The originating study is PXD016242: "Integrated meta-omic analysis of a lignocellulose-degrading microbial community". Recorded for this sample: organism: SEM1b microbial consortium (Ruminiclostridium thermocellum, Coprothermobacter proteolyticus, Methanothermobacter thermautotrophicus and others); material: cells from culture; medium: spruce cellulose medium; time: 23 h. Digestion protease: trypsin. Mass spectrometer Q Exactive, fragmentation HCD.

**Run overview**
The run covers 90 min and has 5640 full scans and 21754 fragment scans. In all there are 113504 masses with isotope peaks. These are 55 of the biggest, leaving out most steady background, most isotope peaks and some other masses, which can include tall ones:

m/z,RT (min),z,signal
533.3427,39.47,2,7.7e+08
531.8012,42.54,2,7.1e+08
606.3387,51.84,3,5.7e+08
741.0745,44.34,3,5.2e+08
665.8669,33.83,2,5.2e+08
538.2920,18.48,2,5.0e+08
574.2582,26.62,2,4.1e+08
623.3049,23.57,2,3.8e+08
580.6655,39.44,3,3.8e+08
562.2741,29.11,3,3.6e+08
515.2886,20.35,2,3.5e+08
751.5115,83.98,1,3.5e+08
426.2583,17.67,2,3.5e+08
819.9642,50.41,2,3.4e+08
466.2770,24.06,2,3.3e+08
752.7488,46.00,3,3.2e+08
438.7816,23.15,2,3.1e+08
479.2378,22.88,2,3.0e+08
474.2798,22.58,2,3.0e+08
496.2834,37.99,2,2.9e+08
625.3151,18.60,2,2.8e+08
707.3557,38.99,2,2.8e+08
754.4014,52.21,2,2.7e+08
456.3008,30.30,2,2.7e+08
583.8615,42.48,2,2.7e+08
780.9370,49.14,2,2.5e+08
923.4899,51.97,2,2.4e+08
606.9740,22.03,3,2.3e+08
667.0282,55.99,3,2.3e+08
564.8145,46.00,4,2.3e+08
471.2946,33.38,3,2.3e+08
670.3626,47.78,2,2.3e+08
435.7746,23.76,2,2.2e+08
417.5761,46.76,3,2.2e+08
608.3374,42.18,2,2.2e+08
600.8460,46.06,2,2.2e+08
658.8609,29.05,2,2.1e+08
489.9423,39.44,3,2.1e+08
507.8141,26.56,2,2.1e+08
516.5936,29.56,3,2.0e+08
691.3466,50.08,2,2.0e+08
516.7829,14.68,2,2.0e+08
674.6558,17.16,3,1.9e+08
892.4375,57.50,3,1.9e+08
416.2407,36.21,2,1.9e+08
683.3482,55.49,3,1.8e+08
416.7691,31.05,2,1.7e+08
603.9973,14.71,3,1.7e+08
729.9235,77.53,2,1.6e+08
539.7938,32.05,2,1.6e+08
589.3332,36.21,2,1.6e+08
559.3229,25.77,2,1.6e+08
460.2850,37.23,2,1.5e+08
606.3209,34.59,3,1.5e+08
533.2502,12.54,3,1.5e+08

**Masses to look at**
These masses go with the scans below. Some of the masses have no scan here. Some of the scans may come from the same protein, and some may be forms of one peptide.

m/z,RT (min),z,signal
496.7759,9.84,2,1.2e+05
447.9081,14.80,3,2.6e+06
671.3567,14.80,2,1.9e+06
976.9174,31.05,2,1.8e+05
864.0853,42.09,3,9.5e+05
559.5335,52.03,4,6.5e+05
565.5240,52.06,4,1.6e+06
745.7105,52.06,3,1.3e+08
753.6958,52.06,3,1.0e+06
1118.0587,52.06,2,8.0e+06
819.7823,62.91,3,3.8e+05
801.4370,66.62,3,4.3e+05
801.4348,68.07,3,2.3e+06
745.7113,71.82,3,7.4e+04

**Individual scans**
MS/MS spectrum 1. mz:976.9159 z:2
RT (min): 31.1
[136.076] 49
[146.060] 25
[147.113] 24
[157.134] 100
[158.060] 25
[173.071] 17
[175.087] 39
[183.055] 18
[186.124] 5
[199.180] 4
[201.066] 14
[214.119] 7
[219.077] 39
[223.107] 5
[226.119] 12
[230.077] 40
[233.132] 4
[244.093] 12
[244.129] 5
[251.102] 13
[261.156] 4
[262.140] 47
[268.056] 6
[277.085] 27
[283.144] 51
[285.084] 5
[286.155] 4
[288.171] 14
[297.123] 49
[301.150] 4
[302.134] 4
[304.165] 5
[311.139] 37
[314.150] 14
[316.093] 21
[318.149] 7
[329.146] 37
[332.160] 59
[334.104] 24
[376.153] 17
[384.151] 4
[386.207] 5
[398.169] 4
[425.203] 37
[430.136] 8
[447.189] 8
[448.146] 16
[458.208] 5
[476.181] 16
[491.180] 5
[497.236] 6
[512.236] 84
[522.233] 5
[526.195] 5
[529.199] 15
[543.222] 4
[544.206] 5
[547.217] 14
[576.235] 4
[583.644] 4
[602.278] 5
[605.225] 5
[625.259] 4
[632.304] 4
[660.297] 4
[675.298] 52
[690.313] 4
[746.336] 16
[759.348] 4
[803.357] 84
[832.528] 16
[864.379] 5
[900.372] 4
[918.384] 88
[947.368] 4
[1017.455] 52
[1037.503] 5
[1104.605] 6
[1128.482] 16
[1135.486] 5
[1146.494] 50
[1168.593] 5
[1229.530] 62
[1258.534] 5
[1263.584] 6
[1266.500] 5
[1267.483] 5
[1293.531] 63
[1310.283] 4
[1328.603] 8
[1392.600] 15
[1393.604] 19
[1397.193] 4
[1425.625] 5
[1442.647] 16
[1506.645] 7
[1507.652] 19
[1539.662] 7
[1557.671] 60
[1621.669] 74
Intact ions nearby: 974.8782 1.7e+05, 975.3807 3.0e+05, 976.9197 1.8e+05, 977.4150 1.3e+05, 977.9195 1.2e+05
Leading candidate: IW(diox)DNVM(ox)EVDGAYSYDK (fairly high, 90%)
Peak assignments:
Y immonium 136.076
y1 147.113
internal NV-CO 186.124
internal NV 214.119
internal YS-CO 223.107
internal DN 230.077
internal DGA 244.093
y2-H2O 244.129
internal YS 251.102
y2 262.140
internal M(ox)E 277.085
a2 304.165
b2-H2O 314.150
internal DNV 329.146
b2 332.160
internal W(diox)D 334.104
internal VM(ox)E 376.153
y3 425.203
b3 447.189
internal W(diox)DN 448.146
internal DNVM(ox) 476.181
internal M(ox)EVD 491.180
y4 512.236
b4-H2O 543.222
b4-NH3 544.206
internal W(diox)DNV 547.217
a5 632.304
b5 660.297
y5 675.298
y6 746.336
y7 803.357
y8-H2O 900.372
y8 918.384
y9 1017.455
y10-H2O 1128.482
y10 1146.494
y11-CH4SO 1229.530
y11 1293.531
y12-CH4SO 1328.603
y12 1392.600
y12+i 1393.604
y13-CH4SO 1442.647
y13 1506.645
y14-CH4SO 1557.671
y14 1621.669

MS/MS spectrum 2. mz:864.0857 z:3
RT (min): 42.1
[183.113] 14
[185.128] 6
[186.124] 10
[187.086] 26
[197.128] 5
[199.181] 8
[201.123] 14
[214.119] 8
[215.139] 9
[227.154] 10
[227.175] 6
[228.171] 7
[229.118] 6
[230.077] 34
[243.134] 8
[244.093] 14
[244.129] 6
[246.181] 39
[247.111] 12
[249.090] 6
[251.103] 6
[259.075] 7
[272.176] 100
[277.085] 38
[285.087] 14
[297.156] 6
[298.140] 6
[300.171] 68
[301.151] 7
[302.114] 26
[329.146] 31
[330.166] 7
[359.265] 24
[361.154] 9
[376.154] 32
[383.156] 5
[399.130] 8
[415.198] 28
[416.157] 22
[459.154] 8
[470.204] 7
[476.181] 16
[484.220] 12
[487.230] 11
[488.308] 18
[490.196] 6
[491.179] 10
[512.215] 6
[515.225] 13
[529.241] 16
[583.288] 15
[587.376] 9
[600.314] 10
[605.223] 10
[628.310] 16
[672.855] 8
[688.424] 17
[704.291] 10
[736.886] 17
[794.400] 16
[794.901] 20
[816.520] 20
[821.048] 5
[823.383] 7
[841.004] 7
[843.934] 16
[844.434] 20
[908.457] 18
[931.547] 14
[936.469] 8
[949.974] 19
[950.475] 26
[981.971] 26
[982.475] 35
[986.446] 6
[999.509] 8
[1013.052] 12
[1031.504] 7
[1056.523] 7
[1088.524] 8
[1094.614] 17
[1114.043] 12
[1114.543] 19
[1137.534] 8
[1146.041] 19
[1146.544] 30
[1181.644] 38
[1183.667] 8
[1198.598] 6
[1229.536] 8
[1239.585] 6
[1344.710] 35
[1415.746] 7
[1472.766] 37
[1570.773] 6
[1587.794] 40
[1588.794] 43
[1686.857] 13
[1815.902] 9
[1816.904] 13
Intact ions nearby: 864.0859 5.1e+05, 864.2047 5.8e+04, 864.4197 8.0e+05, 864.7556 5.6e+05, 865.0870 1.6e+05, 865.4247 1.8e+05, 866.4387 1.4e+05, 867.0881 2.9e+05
Leading candidate: IWDNVM(ox)EVDGAYSYDKTVQ(deam)IVK (high, 99%)
Peak assignments:
internal TV-H2O 183.113
internal NV-CO 186.124
internal TV 201.123
internal NV 214.119
internal Q(deam)I-CO 215.139
y2-H2O 228.171
internal EV 229.118
internal DN 230.077
internal Q(deam)I 243.134
internal DGA 244.093
internal DK 244.129
y2 246.181
internal VM(ox) 247.111
internal M(ox)E-CO 249.090
internal YS 251.103
internal M(ox)E-H2O 259.075
a2 272.176
internal M(ox)E 277.085
b2 300.171
internal WD 302.114
internal DNV 329.146
internal TVQ(deam) 330.166
y3 359.265
internal NVM(ox) 361.154
internal VM(ox)E 376.154
b3 415.198
internal WDN 416.157
internal DNVM(ox) 476.181
y4 488.308
internal NVM(ox)E 490.196
internal M(ox)EVD 491.179
b4-NH3 512.215
internal WDNV 515.225
b4 529.241
y5 587.376
a5 600.314
b5 628.310
y11^2 672.855
y6 688.424
y13^2 736.886
y14^2 794.400
y14^2+i 794.901
y7 816.520
y15^2 843.934
y15^2+i 844.434
y16^2 908.457
y8 931.547
y17-CH4SO^2 949.974
y17-CH4SO^2+i 950.475
y17^2 981.971
y17^2+i 982.475
y18-CH4SO^2 999.509
y18^2 1031.504
y19-CH4SO^2 1056.523
y19^2 1088.524
y9 1094.614
y20-CH4SO^2 1114.043
y20-CH4SO^2+i 1114.543
y20-NH3^2 1137.534
y20^2 1146.041
y20^2+i 1146.544
y10 1181.644
y11 1344.710
y12 1415.746
y13 1472.766
y14-NH3 1570.773
y14 1587.794
y14+i 1588.794
y15 1686.857
y16 1815.902
y16+i 1816.904

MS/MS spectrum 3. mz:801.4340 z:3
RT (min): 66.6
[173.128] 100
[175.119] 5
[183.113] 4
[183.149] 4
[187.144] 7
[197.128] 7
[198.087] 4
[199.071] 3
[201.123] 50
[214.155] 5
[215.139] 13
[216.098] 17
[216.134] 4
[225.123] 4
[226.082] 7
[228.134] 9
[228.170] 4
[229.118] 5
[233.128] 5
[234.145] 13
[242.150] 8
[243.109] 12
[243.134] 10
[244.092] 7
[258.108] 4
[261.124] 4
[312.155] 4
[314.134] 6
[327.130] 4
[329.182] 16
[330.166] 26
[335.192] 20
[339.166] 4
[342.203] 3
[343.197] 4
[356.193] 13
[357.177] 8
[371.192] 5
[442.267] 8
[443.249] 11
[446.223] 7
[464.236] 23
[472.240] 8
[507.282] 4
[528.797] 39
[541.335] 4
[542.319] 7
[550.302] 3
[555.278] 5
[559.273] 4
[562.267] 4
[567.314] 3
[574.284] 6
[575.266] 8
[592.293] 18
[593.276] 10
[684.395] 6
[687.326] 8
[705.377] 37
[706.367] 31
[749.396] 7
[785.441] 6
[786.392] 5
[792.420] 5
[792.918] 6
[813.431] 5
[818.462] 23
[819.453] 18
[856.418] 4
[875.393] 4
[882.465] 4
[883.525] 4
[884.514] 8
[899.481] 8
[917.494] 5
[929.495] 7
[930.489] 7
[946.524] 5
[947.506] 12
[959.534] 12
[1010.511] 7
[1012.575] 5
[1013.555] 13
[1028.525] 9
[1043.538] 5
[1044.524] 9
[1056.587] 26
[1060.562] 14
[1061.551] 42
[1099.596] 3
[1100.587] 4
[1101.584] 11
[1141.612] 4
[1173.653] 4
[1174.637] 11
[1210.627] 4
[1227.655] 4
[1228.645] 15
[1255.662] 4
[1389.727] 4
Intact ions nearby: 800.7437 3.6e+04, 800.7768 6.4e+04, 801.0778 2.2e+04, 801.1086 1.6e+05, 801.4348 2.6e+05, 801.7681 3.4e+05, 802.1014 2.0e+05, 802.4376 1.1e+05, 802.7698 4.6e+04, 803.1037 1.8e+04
Leading candidate: TVQ(deam)IVKDVESQINQILQETSK selected as M+1 (low, 45%) or TVQ(deam)IVKDVESQINQ(deam)ILQETSK (very low, 25%) or TVQ(deam)IVKDVESQIN(deam)QILQETSK (very low, 15%)
Peak assignments, taking the likeliest candidate:
a2 173.128
b2-H2O 183.113
internal SQ-H2O 198.087
b2 201.123
internal QI-CO 214.155
internal Q(deam)I-CO 215.139
internal SQ 216.098
y2-H2O 216.134
internal IN 228.134
internal VK 228.170
internal VQ(deam) 229.118
y2 234.145
internal QI 242.150
internal NQ 243.109
internal Q(deam)I 243.134
internal QE 258.108
b3-H2O 312.155
internal SQI 329.182
b3 330.166
y3 335.192
internal VQ(deam)I 342.203
internal VKD 343.197
internal QIN 356.193
internal LQE 371.192
internal VKDV 442.267
b4 443.249
y4-H2O 446.223
y4 464.236
internal KDVE 472.240
b9^2 507.282
b5 542.319
y5-H2O 574.284
y5-NH3 575.266
y5 592.293
y6 705.377
b7 785.441
b14^2 792.420
b14^2+i 792.918
y7 818.462
b8 884.514
y8-NH3 929.495
y16^2 930.489
y8 946.524
b9 1013.555
y9-NH3 1043.538
y9 1060.562
b10 1100.587
b10+i 1101.584
y20-H2O^2 1141.612
y10 1173.653
b11-H2O 1210.627
b11 1228.645

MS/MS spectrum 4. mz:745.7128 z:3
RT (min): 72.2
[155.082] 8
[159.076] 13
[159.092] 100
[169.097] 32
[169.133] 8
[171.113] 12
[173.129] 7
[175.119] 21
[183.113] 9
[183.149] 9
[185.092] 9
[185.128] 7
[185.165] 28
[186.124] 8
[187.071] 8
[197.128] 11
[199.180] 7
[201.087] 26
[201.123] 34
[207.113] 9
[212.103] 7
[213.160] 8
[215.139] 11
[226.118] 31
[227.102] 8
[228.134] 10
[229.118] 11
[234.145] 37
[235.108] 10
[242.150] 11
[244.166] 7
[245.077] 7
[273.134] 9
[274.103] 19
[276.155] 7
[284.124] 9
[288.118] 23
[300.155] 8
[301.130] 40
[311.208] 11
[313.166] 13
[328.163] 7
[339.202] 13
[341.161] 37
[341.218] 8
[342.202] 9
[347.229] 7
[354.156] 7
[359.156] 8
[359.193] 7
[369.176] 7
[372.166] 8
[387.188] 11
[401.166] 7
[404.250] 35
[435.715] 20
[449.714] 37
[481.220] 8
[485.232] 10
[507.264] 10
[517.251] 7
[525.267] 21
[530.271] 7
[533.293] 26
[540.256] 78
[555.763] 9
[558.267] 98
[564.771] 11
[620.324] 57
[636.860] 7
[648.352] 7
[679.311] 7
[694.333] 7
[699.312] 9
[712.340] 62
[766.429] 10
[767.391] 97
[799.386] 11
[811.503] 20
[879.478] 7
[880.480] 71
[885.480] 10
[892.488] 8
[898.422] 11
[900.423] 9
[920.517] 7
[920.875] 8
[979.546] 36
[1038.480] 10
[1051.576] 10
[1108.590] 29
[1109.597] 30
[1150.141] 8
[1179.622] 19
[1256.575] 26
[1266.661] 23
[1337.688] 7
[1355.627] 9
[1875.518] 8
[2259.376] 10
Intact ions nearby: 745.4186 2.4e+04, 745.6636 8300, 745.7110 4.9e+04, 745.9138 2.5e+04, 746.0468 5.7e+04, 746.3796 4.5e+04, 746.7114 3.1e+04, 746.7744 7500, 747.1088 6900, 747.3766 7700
Leading candidate: HYASVPGWASAEVIFSEGLSK (high, 99%)
Peak assignments:
internal PG 155.082
internal AS 159.076
W immonium 159.092
internal VP-CO 169.133
internal GL 171.113
internal LS-CO 173.129
internal LS-H2O 183.113
internal VI-CO 185.165
internal EG 187.071
internal VP 197.128
internal AE 201.087
internal LS 201.123
internal YA-CO 207.113
internal VI 213.160
internal EV 229.118
y2 234.145
internal YA 235.108
a2 273.134
internal SEG 274.103
internal SAE 288.118
internal AEV 300.155
b2 301.130
b6^2 328.163
internal PGW 341.161
internal EVI 342.202
y3 347.229
b3-H2O 354.156
internal ASAE 359.156
b3 372.166
internal SAEV 387.188
y4 404.250
b8^2 449.714
b9^2 485.232
a5 530.271
y5 533.293
b5-H2O 540.256
b5 558.267
y6 620.324
b7-H2O 694.333
b7 712.340
y7 767.391
b15-H2O^2 799.386
y8 880.480
b8 898.422
y9 979.546
b10-H2O 1038.480
y10 1108.590
y10+i 1109.597
y11 1179.622
b12 1256.575
y12 1266.661
y13 1337.688
b13 1355.627

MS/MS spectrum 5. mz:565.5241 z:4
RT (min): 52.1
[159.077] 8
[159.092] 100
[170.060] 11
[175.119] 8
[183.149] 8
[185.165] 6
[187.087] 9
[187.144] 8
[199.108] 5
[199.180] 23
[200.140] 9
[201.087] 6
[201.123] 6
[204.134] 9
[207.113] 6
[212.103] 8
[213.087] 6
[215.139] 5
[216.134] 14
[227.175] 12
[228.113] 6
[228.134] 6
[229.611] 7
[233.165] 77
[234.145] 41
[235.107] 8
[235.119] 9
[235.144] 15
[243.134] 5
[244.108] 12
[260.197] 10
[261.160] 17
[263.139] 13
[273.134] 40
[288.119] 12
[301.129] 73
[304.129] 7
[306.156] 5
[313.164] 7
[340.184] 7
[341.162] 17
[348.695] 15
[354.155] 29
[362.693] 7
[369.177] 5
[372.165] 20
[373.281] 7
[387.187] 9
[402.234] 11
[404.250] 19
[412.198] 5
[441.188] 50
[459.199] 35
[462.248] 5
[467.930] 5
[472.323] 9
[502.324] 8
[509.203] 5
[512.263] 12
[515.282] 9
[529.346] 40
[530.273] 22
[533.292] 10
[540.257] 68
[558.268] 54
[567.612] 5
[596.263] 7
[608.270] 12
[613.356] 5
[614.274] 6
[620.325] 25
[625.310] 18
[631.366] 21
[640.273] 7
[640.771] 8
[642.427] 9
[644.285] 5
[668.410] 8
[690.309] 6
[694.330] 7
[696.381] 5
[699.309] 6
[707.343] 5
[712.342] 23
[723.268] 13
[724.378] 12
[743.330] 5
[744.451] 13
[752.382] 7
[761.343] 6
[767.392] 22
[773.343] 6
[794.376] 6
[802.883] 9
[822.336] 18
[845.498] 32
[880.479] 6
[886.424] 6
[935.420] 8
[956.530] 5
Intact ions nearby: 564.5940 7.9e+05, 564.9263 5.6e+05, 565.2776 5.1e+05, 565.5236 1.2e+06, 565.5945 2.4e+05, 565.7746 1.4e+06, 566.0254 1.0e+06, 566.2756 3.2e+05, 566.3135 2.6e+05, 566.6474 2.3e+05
Compared with scan 4, this peptide measures about 23.95 Da heavier. Shared peaks include scan 4's b5, b7, y2, y4, y5, y6, y7 and y8.
Leading candidate: HYASVPGWASAEVIFSEGLSK with an aluminium ion in place of three protons (+23.958 Da); the site is not settled (fairly high, 90%)
Peak assignments:
internal AS 159.077
W immonium 159.092
internal LS 201.123
internal YA-CO 207.113
y2-H2O 216.134
internal IF-CO 233.165
y2 234.145
internal YA 235.107
internal GW 244.108
internal IF 261.160
a2 273.134
b2 301.129
internal PGW 341.162
b3-H2O 354.155
b3 372.165
internal SEGL 387.187
y4 404.250
internal PGWA 412.198
b4-H2O 441.188
b4 459.199
y5-H2O 515.282
a5 530.273
y5 533.292
b5-H2O 540.257
b5 558.268
y6 620.325
b12^2 640.771
b13^2 690.309
b7-H2O 694.330
b7 712.342
y7 767.392
y15^2 802.883
y8 880.479

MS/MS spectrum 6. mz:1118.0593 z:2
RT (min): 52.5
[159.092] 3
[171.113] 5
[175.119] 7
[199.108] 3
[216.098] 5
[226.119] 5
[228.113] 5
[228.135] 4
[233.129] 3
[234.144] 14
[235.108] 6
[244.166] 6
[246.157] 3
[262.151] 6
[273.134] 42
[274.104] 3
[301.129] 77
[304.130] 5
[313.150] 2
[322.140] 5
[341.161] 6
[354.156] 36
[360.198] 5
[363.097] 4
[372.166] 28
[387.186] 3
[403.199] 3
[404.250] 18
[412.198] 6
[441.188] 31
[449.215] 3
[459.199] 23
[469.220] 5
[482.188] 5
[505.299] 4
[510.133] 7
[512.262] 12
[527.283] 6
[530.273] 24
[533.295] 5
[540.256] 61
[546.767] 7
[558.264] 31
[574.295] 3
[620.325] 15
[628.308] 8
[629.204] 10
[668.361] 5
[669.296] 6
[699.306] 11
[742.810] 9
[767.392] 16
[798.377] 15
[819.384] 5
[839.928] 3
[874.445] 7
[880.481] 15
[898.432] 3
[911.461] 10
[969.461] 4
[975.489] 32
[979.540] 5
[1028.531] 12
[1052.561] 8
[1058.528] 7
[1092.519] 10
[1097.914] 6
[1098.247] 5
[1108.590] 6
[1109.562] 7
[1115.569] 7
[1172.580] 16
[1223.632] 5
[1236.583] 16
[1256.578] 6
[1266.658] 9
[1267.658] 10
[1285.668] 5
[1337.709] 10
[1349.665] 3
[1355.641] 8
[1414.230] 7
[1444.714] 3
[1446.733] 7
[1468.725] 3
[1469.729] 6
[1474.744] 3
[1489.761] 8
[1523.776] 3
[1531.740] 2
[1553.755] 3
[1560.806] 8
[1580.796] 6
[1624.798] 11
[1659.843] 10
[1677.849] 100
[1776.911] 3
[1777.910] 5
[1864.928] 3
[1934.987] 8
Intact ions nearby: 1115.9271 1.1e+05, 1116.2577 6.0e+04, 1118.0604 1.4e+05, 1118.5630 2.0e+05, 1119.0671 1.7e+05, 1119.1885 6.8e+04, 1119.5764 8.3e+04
Same neutral mass as scan 4, in a different charge state, but 20 min earlier. Shared peaks include that scan's y5, y6, y7, y8, y9, y10, y12 and y13.
Leading candidate: HYASVPGWASAEVIFSEGLSK (high, 99%)
Peak assignments:
W immonium 159.092
internal GL 171.113
y2 234.144
internal YA 235.108
a2 273.134
internal SEG 274.104
b2 301.129
internal YAS-H2O 304.130
internal YAS 322.140
internal PGW 341.161
b3-H2O 354.156
b3 372.166
internal SAEV 387.186
y4 404.250
internal PGWA 412.198
b4-H2O 441.188
b4 459.199
a5 530.273
y5 533.295
b5-H2O 540.256
b5 558.264
y6 620.325
y7 767.392
y8 880.481
b8 898.432
b9 969.461
y9 979.540
y10 1108.590
b12 1256.578
y12 1266.658
y12+i 1267.658
y13 1337.709
b13 1355.641
b14 1468.725
y14 1523.776
y15 1580.796
y16-H2O 1659.843
y16 1677.849
y17 1776.911
y17+i 1777.910
y19 1934.987

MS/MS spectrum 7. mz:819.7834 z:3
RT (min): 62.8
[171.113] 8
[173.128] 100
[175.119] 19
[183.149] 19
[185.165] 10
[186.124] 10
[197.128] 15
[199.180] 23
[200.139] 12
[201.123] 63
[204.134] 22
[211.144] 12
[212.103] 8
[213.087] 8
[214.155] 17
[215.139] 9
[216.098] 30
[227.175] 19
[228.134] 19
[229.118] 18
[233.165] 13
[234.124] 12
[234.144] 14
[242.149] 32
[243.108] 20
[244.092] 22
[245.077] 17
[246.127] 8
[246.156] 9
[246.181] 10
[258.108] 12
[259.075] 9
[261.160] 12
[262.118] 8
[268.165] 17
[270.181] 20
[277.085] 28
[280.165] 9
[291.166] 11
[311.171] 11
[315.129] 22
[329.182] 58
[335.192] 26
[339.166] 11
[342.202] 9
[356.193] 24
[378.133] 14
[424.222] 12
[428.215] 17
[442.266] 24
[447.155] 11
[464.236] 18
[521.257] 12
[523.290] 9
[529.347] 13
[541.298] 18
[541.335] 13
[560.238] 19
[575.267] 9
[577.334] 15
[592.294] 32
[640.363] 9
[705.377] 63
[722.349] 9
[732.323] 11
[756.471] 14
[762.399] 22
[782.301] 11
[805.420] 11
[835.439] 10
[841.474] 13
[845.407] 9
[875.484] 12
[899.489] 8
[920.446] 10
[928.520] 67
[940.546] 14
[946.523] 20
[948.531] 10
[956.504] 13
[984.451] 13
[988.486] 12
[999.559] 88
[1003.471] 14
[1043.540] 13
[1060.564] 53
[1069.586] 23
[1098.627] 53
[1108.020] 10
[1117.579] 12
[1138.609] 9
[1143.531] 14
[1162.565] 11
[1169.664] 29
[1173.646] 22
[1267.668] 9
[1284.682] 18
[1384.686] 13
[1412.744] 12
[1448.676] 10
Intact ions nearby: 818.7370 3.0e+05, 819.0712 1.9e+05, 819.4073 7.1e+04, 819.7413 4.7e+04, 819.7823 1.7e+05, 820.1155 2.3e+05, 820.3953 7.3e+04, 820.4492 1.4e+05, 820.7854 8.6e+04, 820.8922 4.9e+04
Leading candidate: TVQIVK(cam)DVESQINQILQETSK (medium, 65%) or TVQIVKD(cam)VESQINQILQETSK (very low, 10%) or something else (very low, 25%)
Peak assignments, taking the likeliest candidate:
a2 173.128
b2 201.123
y2 234.144
b3-H2O 311.171
b3 329.182
y3 335.192
internal QIN 356.193
b4 442.266
y4 464.236
b5 541.335
y5-NH3 575.267
y5 592.294
y6 705.377
b7 841.474
b8 940.546
y8 946.523
y9-NH3 1043.540
y9 1060.564
b9 1069.586
b10-H2O 1138.609
y10 1173.646
b11 1284.682

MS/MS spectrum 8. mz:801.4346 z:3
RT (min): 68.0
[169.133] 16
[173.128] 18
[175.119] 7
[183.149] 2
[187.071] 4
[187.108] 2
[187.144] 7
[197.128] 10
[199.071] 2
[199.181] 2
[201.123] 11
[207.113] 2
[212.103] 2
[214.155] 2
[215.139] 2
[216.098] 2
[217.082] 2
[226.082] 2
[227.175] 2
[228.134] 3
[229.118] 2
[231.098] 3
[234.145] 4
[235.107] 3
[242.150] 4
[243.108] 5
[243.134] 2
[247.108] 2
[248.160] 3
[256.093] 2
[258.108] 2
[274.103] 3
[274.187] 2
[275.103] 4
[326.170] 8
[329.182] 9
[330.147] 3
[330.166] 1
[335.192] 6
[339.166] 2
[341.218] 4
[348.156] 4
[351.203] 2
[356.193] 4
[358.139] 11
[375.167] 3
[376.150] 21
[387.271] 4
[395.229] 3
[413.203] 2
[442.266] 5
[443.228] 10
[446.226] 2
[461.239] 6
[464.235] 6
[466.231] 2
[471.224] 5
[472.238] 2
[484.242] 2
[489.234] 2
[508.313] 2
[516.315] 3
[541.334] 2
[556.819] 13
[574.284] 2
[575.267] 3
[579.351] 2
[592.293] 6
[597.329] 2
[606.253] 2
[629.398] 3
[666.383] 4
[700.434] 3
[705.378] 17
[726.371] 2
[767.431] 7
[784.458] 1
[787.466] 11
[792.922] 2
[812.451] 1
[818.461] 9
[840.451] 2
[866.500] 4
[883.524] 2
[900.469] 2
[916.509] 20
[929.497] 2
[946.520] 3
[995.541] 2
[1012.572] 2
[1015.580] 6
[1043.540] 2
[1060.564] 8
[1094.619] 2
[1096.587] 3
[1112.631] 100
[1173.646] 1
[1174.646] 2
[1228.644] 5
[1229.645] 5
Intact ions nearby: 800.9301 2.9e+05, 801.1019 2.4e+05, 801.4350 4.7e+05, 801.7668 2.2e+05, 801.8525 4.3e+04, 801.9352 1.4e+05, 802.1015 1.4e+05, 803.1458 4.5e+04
Leading candidate: TVQIVKDVESQ(deam)INQILQETSK selected as M+1 (fairly high, 90%)
Peak assignments:
a2 173.128
b2 201.123
y2 234.145
b3 329.182
internal SQ(deam)I 330.166
y3 335.192
internal VQI 341.218
internal INQ 356.193
b4 442.266
y4-H2O 446.226
y4 464.235
internal KDVE 472.238
b5 541.334
y5-H2O 574.284
y5-NH3 575.267
y5 592.293
y6 705.378
b7-NH3 767.431
b7 784.458
y7 818.461
b15-NH3^2 840.451
b8-NH3 866.500
b8 883.524
y8-NH3 929.497
y8 946.520
b9-NH3 995.541
b9 1012.572
y9-NH3 1043.540
y9 1060.564
y10 1173.646
y10+i 1174.646
b11 1228.644
b11+i 1229.645

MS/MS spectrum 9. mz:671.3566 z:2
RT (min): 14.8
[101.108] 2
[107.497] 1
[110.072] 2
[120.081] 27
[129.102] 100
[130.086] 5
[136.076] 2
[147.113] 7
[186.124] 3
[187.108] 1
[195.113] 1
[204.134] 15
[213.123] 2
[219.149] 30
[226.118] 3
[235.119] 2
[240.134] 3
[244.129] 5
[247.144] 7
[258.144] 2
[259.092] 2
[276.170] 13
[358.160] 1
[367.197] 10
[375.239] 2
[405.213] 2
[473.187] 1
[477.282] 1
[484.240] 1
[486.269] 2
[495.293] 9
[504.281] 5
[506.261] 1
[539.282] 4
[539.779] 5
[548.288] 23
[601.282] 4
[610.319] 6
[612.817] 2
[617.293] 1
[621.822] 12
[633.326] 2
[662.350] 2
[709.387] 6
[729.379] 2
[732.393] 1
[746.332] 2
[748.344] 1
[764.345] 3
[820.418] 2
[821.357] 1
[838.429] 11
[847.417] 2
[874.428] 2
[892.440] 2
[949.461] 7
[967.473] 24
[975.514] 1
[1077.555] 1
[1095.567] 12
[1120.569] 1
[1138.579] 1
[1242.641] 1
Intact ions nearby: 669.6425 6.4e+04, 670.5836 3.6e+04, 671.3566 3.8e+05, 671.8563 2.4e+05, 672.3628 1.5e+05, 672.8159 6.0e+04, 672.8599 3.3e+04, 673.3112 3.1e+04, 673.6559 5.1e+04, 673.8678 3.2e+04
Leading candidate: VFKEQ(deam)VDKYGK (high, 99%)
Peak assignments:
K immonium 101.108
F immonium 120.081
y1-H2O 129.102
y1-NH3 130.086
Y immonium 136.076
y1 147.113
y2-H2O 186.124
y2-NH3 187.108
y2 204.134
a2 219.149
internal KE-H2O 240.134
internal DK 244.129
b2 247.144
internal KE 258.144
internal EQ(deam) 259.092
internal FK 276.170
internal EQ(deam)V 358.160
y3 367.197
b3 375.239
internal FKE 405.213
internal EQ(deam)VD 473.187
y4-H2O 477.282
y8^2 484.240
b4-H2O 486.269
y4 495.293
b4 504.281
internal VDKY 506.261
y9-H2O^2 539.282
y9-NH3^2 539.779
y9^2 548.288
y5 610.319
y10-H2O^2 612.817
y10^2 621.822
b5 633.326
precursor-H2O^2 662.350
y6 709.387
b6 732.393
y7-H2O 820.418
y7 838.429
b7 847.417
y8-H2O 949.461
y8 967.473
b8 975.514
y9-H2O 1077.555
y9 1095.567
b9-H2O 1120.569
b9 1138.579
y10 1242.641

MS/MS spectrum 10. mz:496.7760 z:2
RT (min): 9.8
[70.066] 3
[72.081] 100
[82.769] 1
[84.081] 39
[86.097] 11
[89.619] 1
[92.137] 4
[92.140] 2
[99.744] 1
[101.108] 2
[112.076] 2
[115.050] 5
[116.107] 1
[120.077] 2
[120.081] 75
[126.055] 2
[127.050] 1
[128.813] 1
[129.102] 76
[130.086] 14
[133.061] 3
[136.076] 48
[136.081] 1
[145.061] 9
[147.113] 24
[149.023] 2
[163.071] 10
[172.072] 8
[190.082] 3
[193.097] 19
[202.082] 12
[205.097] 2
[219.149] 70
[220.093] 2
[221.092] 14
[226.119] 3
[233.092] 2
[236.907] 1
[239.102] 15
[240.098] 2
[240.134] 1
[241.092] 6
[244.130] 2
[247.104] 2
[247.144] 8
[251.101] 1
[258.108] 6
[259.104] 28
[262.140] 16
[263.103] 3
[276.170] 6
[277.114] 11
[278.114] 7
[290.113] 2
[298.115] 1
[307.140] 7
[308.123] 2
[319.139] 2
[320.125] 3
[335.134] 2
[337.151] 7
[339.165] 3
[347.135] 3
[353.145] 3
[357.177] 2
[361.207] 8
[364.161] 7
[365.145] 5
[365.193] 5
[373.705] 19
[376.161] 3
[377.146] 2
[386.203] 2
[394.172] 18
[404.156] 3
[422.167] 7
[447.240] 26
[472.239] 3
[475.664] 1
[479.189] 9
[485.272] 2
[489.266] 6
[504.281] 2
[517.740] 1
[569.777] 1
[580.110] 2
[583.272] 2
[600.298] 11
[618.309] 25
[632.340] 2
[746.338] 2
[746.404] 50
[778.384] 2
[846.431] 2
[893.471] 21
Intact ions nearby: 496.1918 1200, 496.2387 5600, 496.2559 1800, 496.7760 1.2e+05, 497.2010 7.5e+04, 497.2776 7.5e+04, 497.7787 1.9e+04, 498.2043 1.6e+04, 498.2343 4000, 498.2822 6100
Relative to scan 9, this peptide measures about 349.16 Da lighter. Shared peaks include scan 9's b2, b4 and y1. Shifted by that mass, divided by the ion's charge: scan 9's y7 to 489.266 (y4 here), y8 to 618.309 (y5 here), y9 to 746.404 (y6 here), y9^2 to 373.705 (y6^2 here), y10 to 893.471 (y7 here).
Leading candidate: VFKEQVDK (high, 99%)
Peak assignments:
V immonium 72.081
K-NH3 immonium 84.081
K immonium 101.108
F immonium 120.081
y1-H2O 129.102
y1-NH3 130.086
y1 147.113
a2 219.149
internal EQ-H2O 240.098
y2-H2O 244.130
b2 247.144
internal EQ 258.108
y2 262.140
internal FK 276.170
internal EQV-H2O 339.165
internal EQV 357.177
y3 361.207
y6-NH3^2 365.193
y6^2 373.705
internal KEQ 386.203
y7^2 447.240
y4-NH3 472.239
internal KEQV 485.272
y4 489.266
b4 504.281
y5-H2O 600.298
y5 618.309
b5 632.340
y6 746.404
b7 846.431
y7 893.471

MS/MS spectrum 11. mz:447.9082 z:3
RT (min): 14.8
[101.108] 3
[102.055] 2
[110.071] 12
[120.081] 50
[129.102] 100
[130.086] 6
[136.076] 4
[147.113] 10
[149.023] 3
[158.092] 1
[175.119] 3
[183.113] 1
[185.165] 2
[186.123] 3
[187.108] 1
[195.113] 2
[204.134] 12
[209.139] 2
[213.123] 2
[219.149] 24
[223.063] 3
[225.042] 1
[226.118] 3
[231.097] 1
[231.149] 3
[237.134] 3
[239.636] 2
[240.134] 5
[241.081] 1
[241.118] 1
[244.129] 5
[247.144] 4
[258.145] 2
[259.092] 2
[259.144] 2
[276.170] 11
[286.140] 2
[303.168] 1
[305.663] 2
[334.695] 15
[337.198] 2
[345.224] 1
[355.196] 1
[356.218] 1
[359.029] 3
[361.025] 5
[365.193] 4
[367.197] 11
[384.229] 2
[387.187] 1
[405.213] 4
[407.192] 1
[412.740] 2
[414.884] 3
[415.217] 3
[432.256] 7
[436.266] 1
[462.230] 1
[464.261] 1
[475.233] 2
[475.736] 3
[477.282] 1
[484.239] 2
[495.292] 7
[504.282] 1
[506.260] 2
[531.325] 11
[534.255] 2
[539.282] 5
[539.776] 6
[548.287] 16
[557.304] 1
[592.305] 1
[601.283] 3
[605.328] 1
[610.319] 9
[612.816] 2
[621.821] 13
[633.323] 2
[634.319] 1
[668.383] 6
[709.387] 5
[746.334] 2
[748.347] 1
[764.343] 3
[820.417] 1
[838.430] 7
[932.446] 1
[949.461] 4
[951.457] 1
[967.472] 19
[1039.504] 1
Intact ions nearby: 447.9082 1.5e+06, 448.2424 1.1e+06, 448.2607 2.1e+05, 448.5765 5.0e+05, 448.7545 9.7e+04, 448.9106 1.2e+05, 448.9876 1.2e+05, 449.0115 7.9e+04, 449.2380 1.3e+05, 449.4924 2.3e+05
Same neutral mass as scan 9, at another charge and at about the same time. The peaks in common include scan 9's y4, y5, y6, y7, y8, y8^2, y9^2 and y10^2.
Leading candidate: VFKEQ(deam)VDKYGK (high, 99%)
Peak assignments:
K immonium 101.108
E immonium 102.055
F immonium 120.081
y1-H2O 129.102
y1-NH3 130.086
Y immonium 136.076
y1 147.113
y2-H2O 186.123
y2-NH3 187.108
y2 204.134
a2 219.149
internal EQ(deam)-CO 231.097
y4-NH3^2 239.636
internal KE-H2O 240.134
internal EQ(deam)-H2O 241.081
b4-NH3^2 244.129
b2 247.144
internal KE 258.145
internal EQ(deam) 259.092
internal FK 276.170
y5^2 305.663
y6^2 355.196
y3 367.197
internal KEQ(deam) 387.187
internal FKE 405.213
internal DKY 407.192
y10^3 414.884
y10^3+i 415.217
y8-H2O^2 475.233
y4-H2O 477.282
y8^2 484.239
y4 495.292
b4 504.282
internal VDKY 506.260
internal FKEQ(deam) 534.255
y9-H2O^2 539.282
y9-NH3^2 539.776
y9^2 548.287
y5-H2O 592.305
a5 605.328
y5 610.319
y10-H2O^2 612.816
y10^2 621.821
b5 633.323
y6 709.387
y7-H2O 820.417
y7 838.430
y8-H2O 949.461
y8 967.472

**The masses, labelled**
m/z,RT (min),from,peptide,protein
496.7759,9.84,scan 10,VFKEQVDK,Extracellular solute-binding protein family 1 (A3DE73)
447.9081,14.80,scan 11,VFKEQ(deam)VDKYGK,Extracellular solute-binding protein family 1 (A3DE73)
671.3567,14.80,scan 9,VFKEQ(deam)VDKYGK,Extracellular solute-binding protein family 1 (A3DE73)
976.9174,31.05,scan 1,IW(diox)DNVM(ox)EVDGAYSYDK,Extracellular solute-binding protein family 1 (A3DE73)
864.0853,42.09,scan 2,IWDNVM(ox)EVDGAYSYDKTVQ(deam)IVK,Extracellular solute-binding protein family 1 (A3DE73)
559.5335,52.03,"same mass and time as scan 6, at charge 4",HYASVPGWASAEVIFSEGLSK,Extracellular solute-binding protein family 1 (A3DE73)
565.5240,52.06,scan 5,"HYASVPGWASAEVIFSEGLSK plus an aluminium ion in place of three protons (+23.958 Da), site not determined",Extracellular solute-binding protein family 1 (A3DE73)
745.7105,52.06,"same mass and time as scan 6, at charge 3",HYASVPGWASAEVIFSEGLSK,Extracellular solute-binding protein family 1 (A3DE73)
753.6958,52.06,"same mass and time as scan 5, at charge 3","HYASVPGWASAEVIFSEGLSK, carrying an aluminium ion in place of three protons (+23.958 Da) at an undetermined site",Extracellular solute-binding protein family 1 (A3DE73)
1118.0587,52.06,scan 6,HYASVPGWASAEVIFSEGLSK,Extracellular solute-binding protein family 1 (A3DE73)
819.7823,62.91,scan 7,TVQIVK(cam)DVESQINQILQETSK (uncertain),"Extracellular solute-binding protein family 1 (A3DE73), if the peptide is right"
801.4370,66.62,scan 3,TVQ(deam)IVKDVESQINQILQETSK selected as M+1 (modification uncertain),Extracellular solute-binding protein family 1 (A3DE73)
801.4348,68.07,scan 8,TVQIVKDVESQ(deam)INQILQETSK selected as M+1,Extracellular solute-binding protein family 1 (A3DE73)
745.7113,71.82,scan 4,HYASVPGWASAEVIFSEGLSK,Extracellular solute-binding protein family 1 (A3DE73)

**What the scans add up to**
- Scans 1, 2, 3, 4, 5, 6, 8, 9, 10 and 11: 6 peptides of Extracellular solute-binding protein family 1 (Cthe_1020, A3DE73, Acetivibrio thermocellus). These scans cover residues 391-459 of its 459 residues. Scan 7 may belong here too.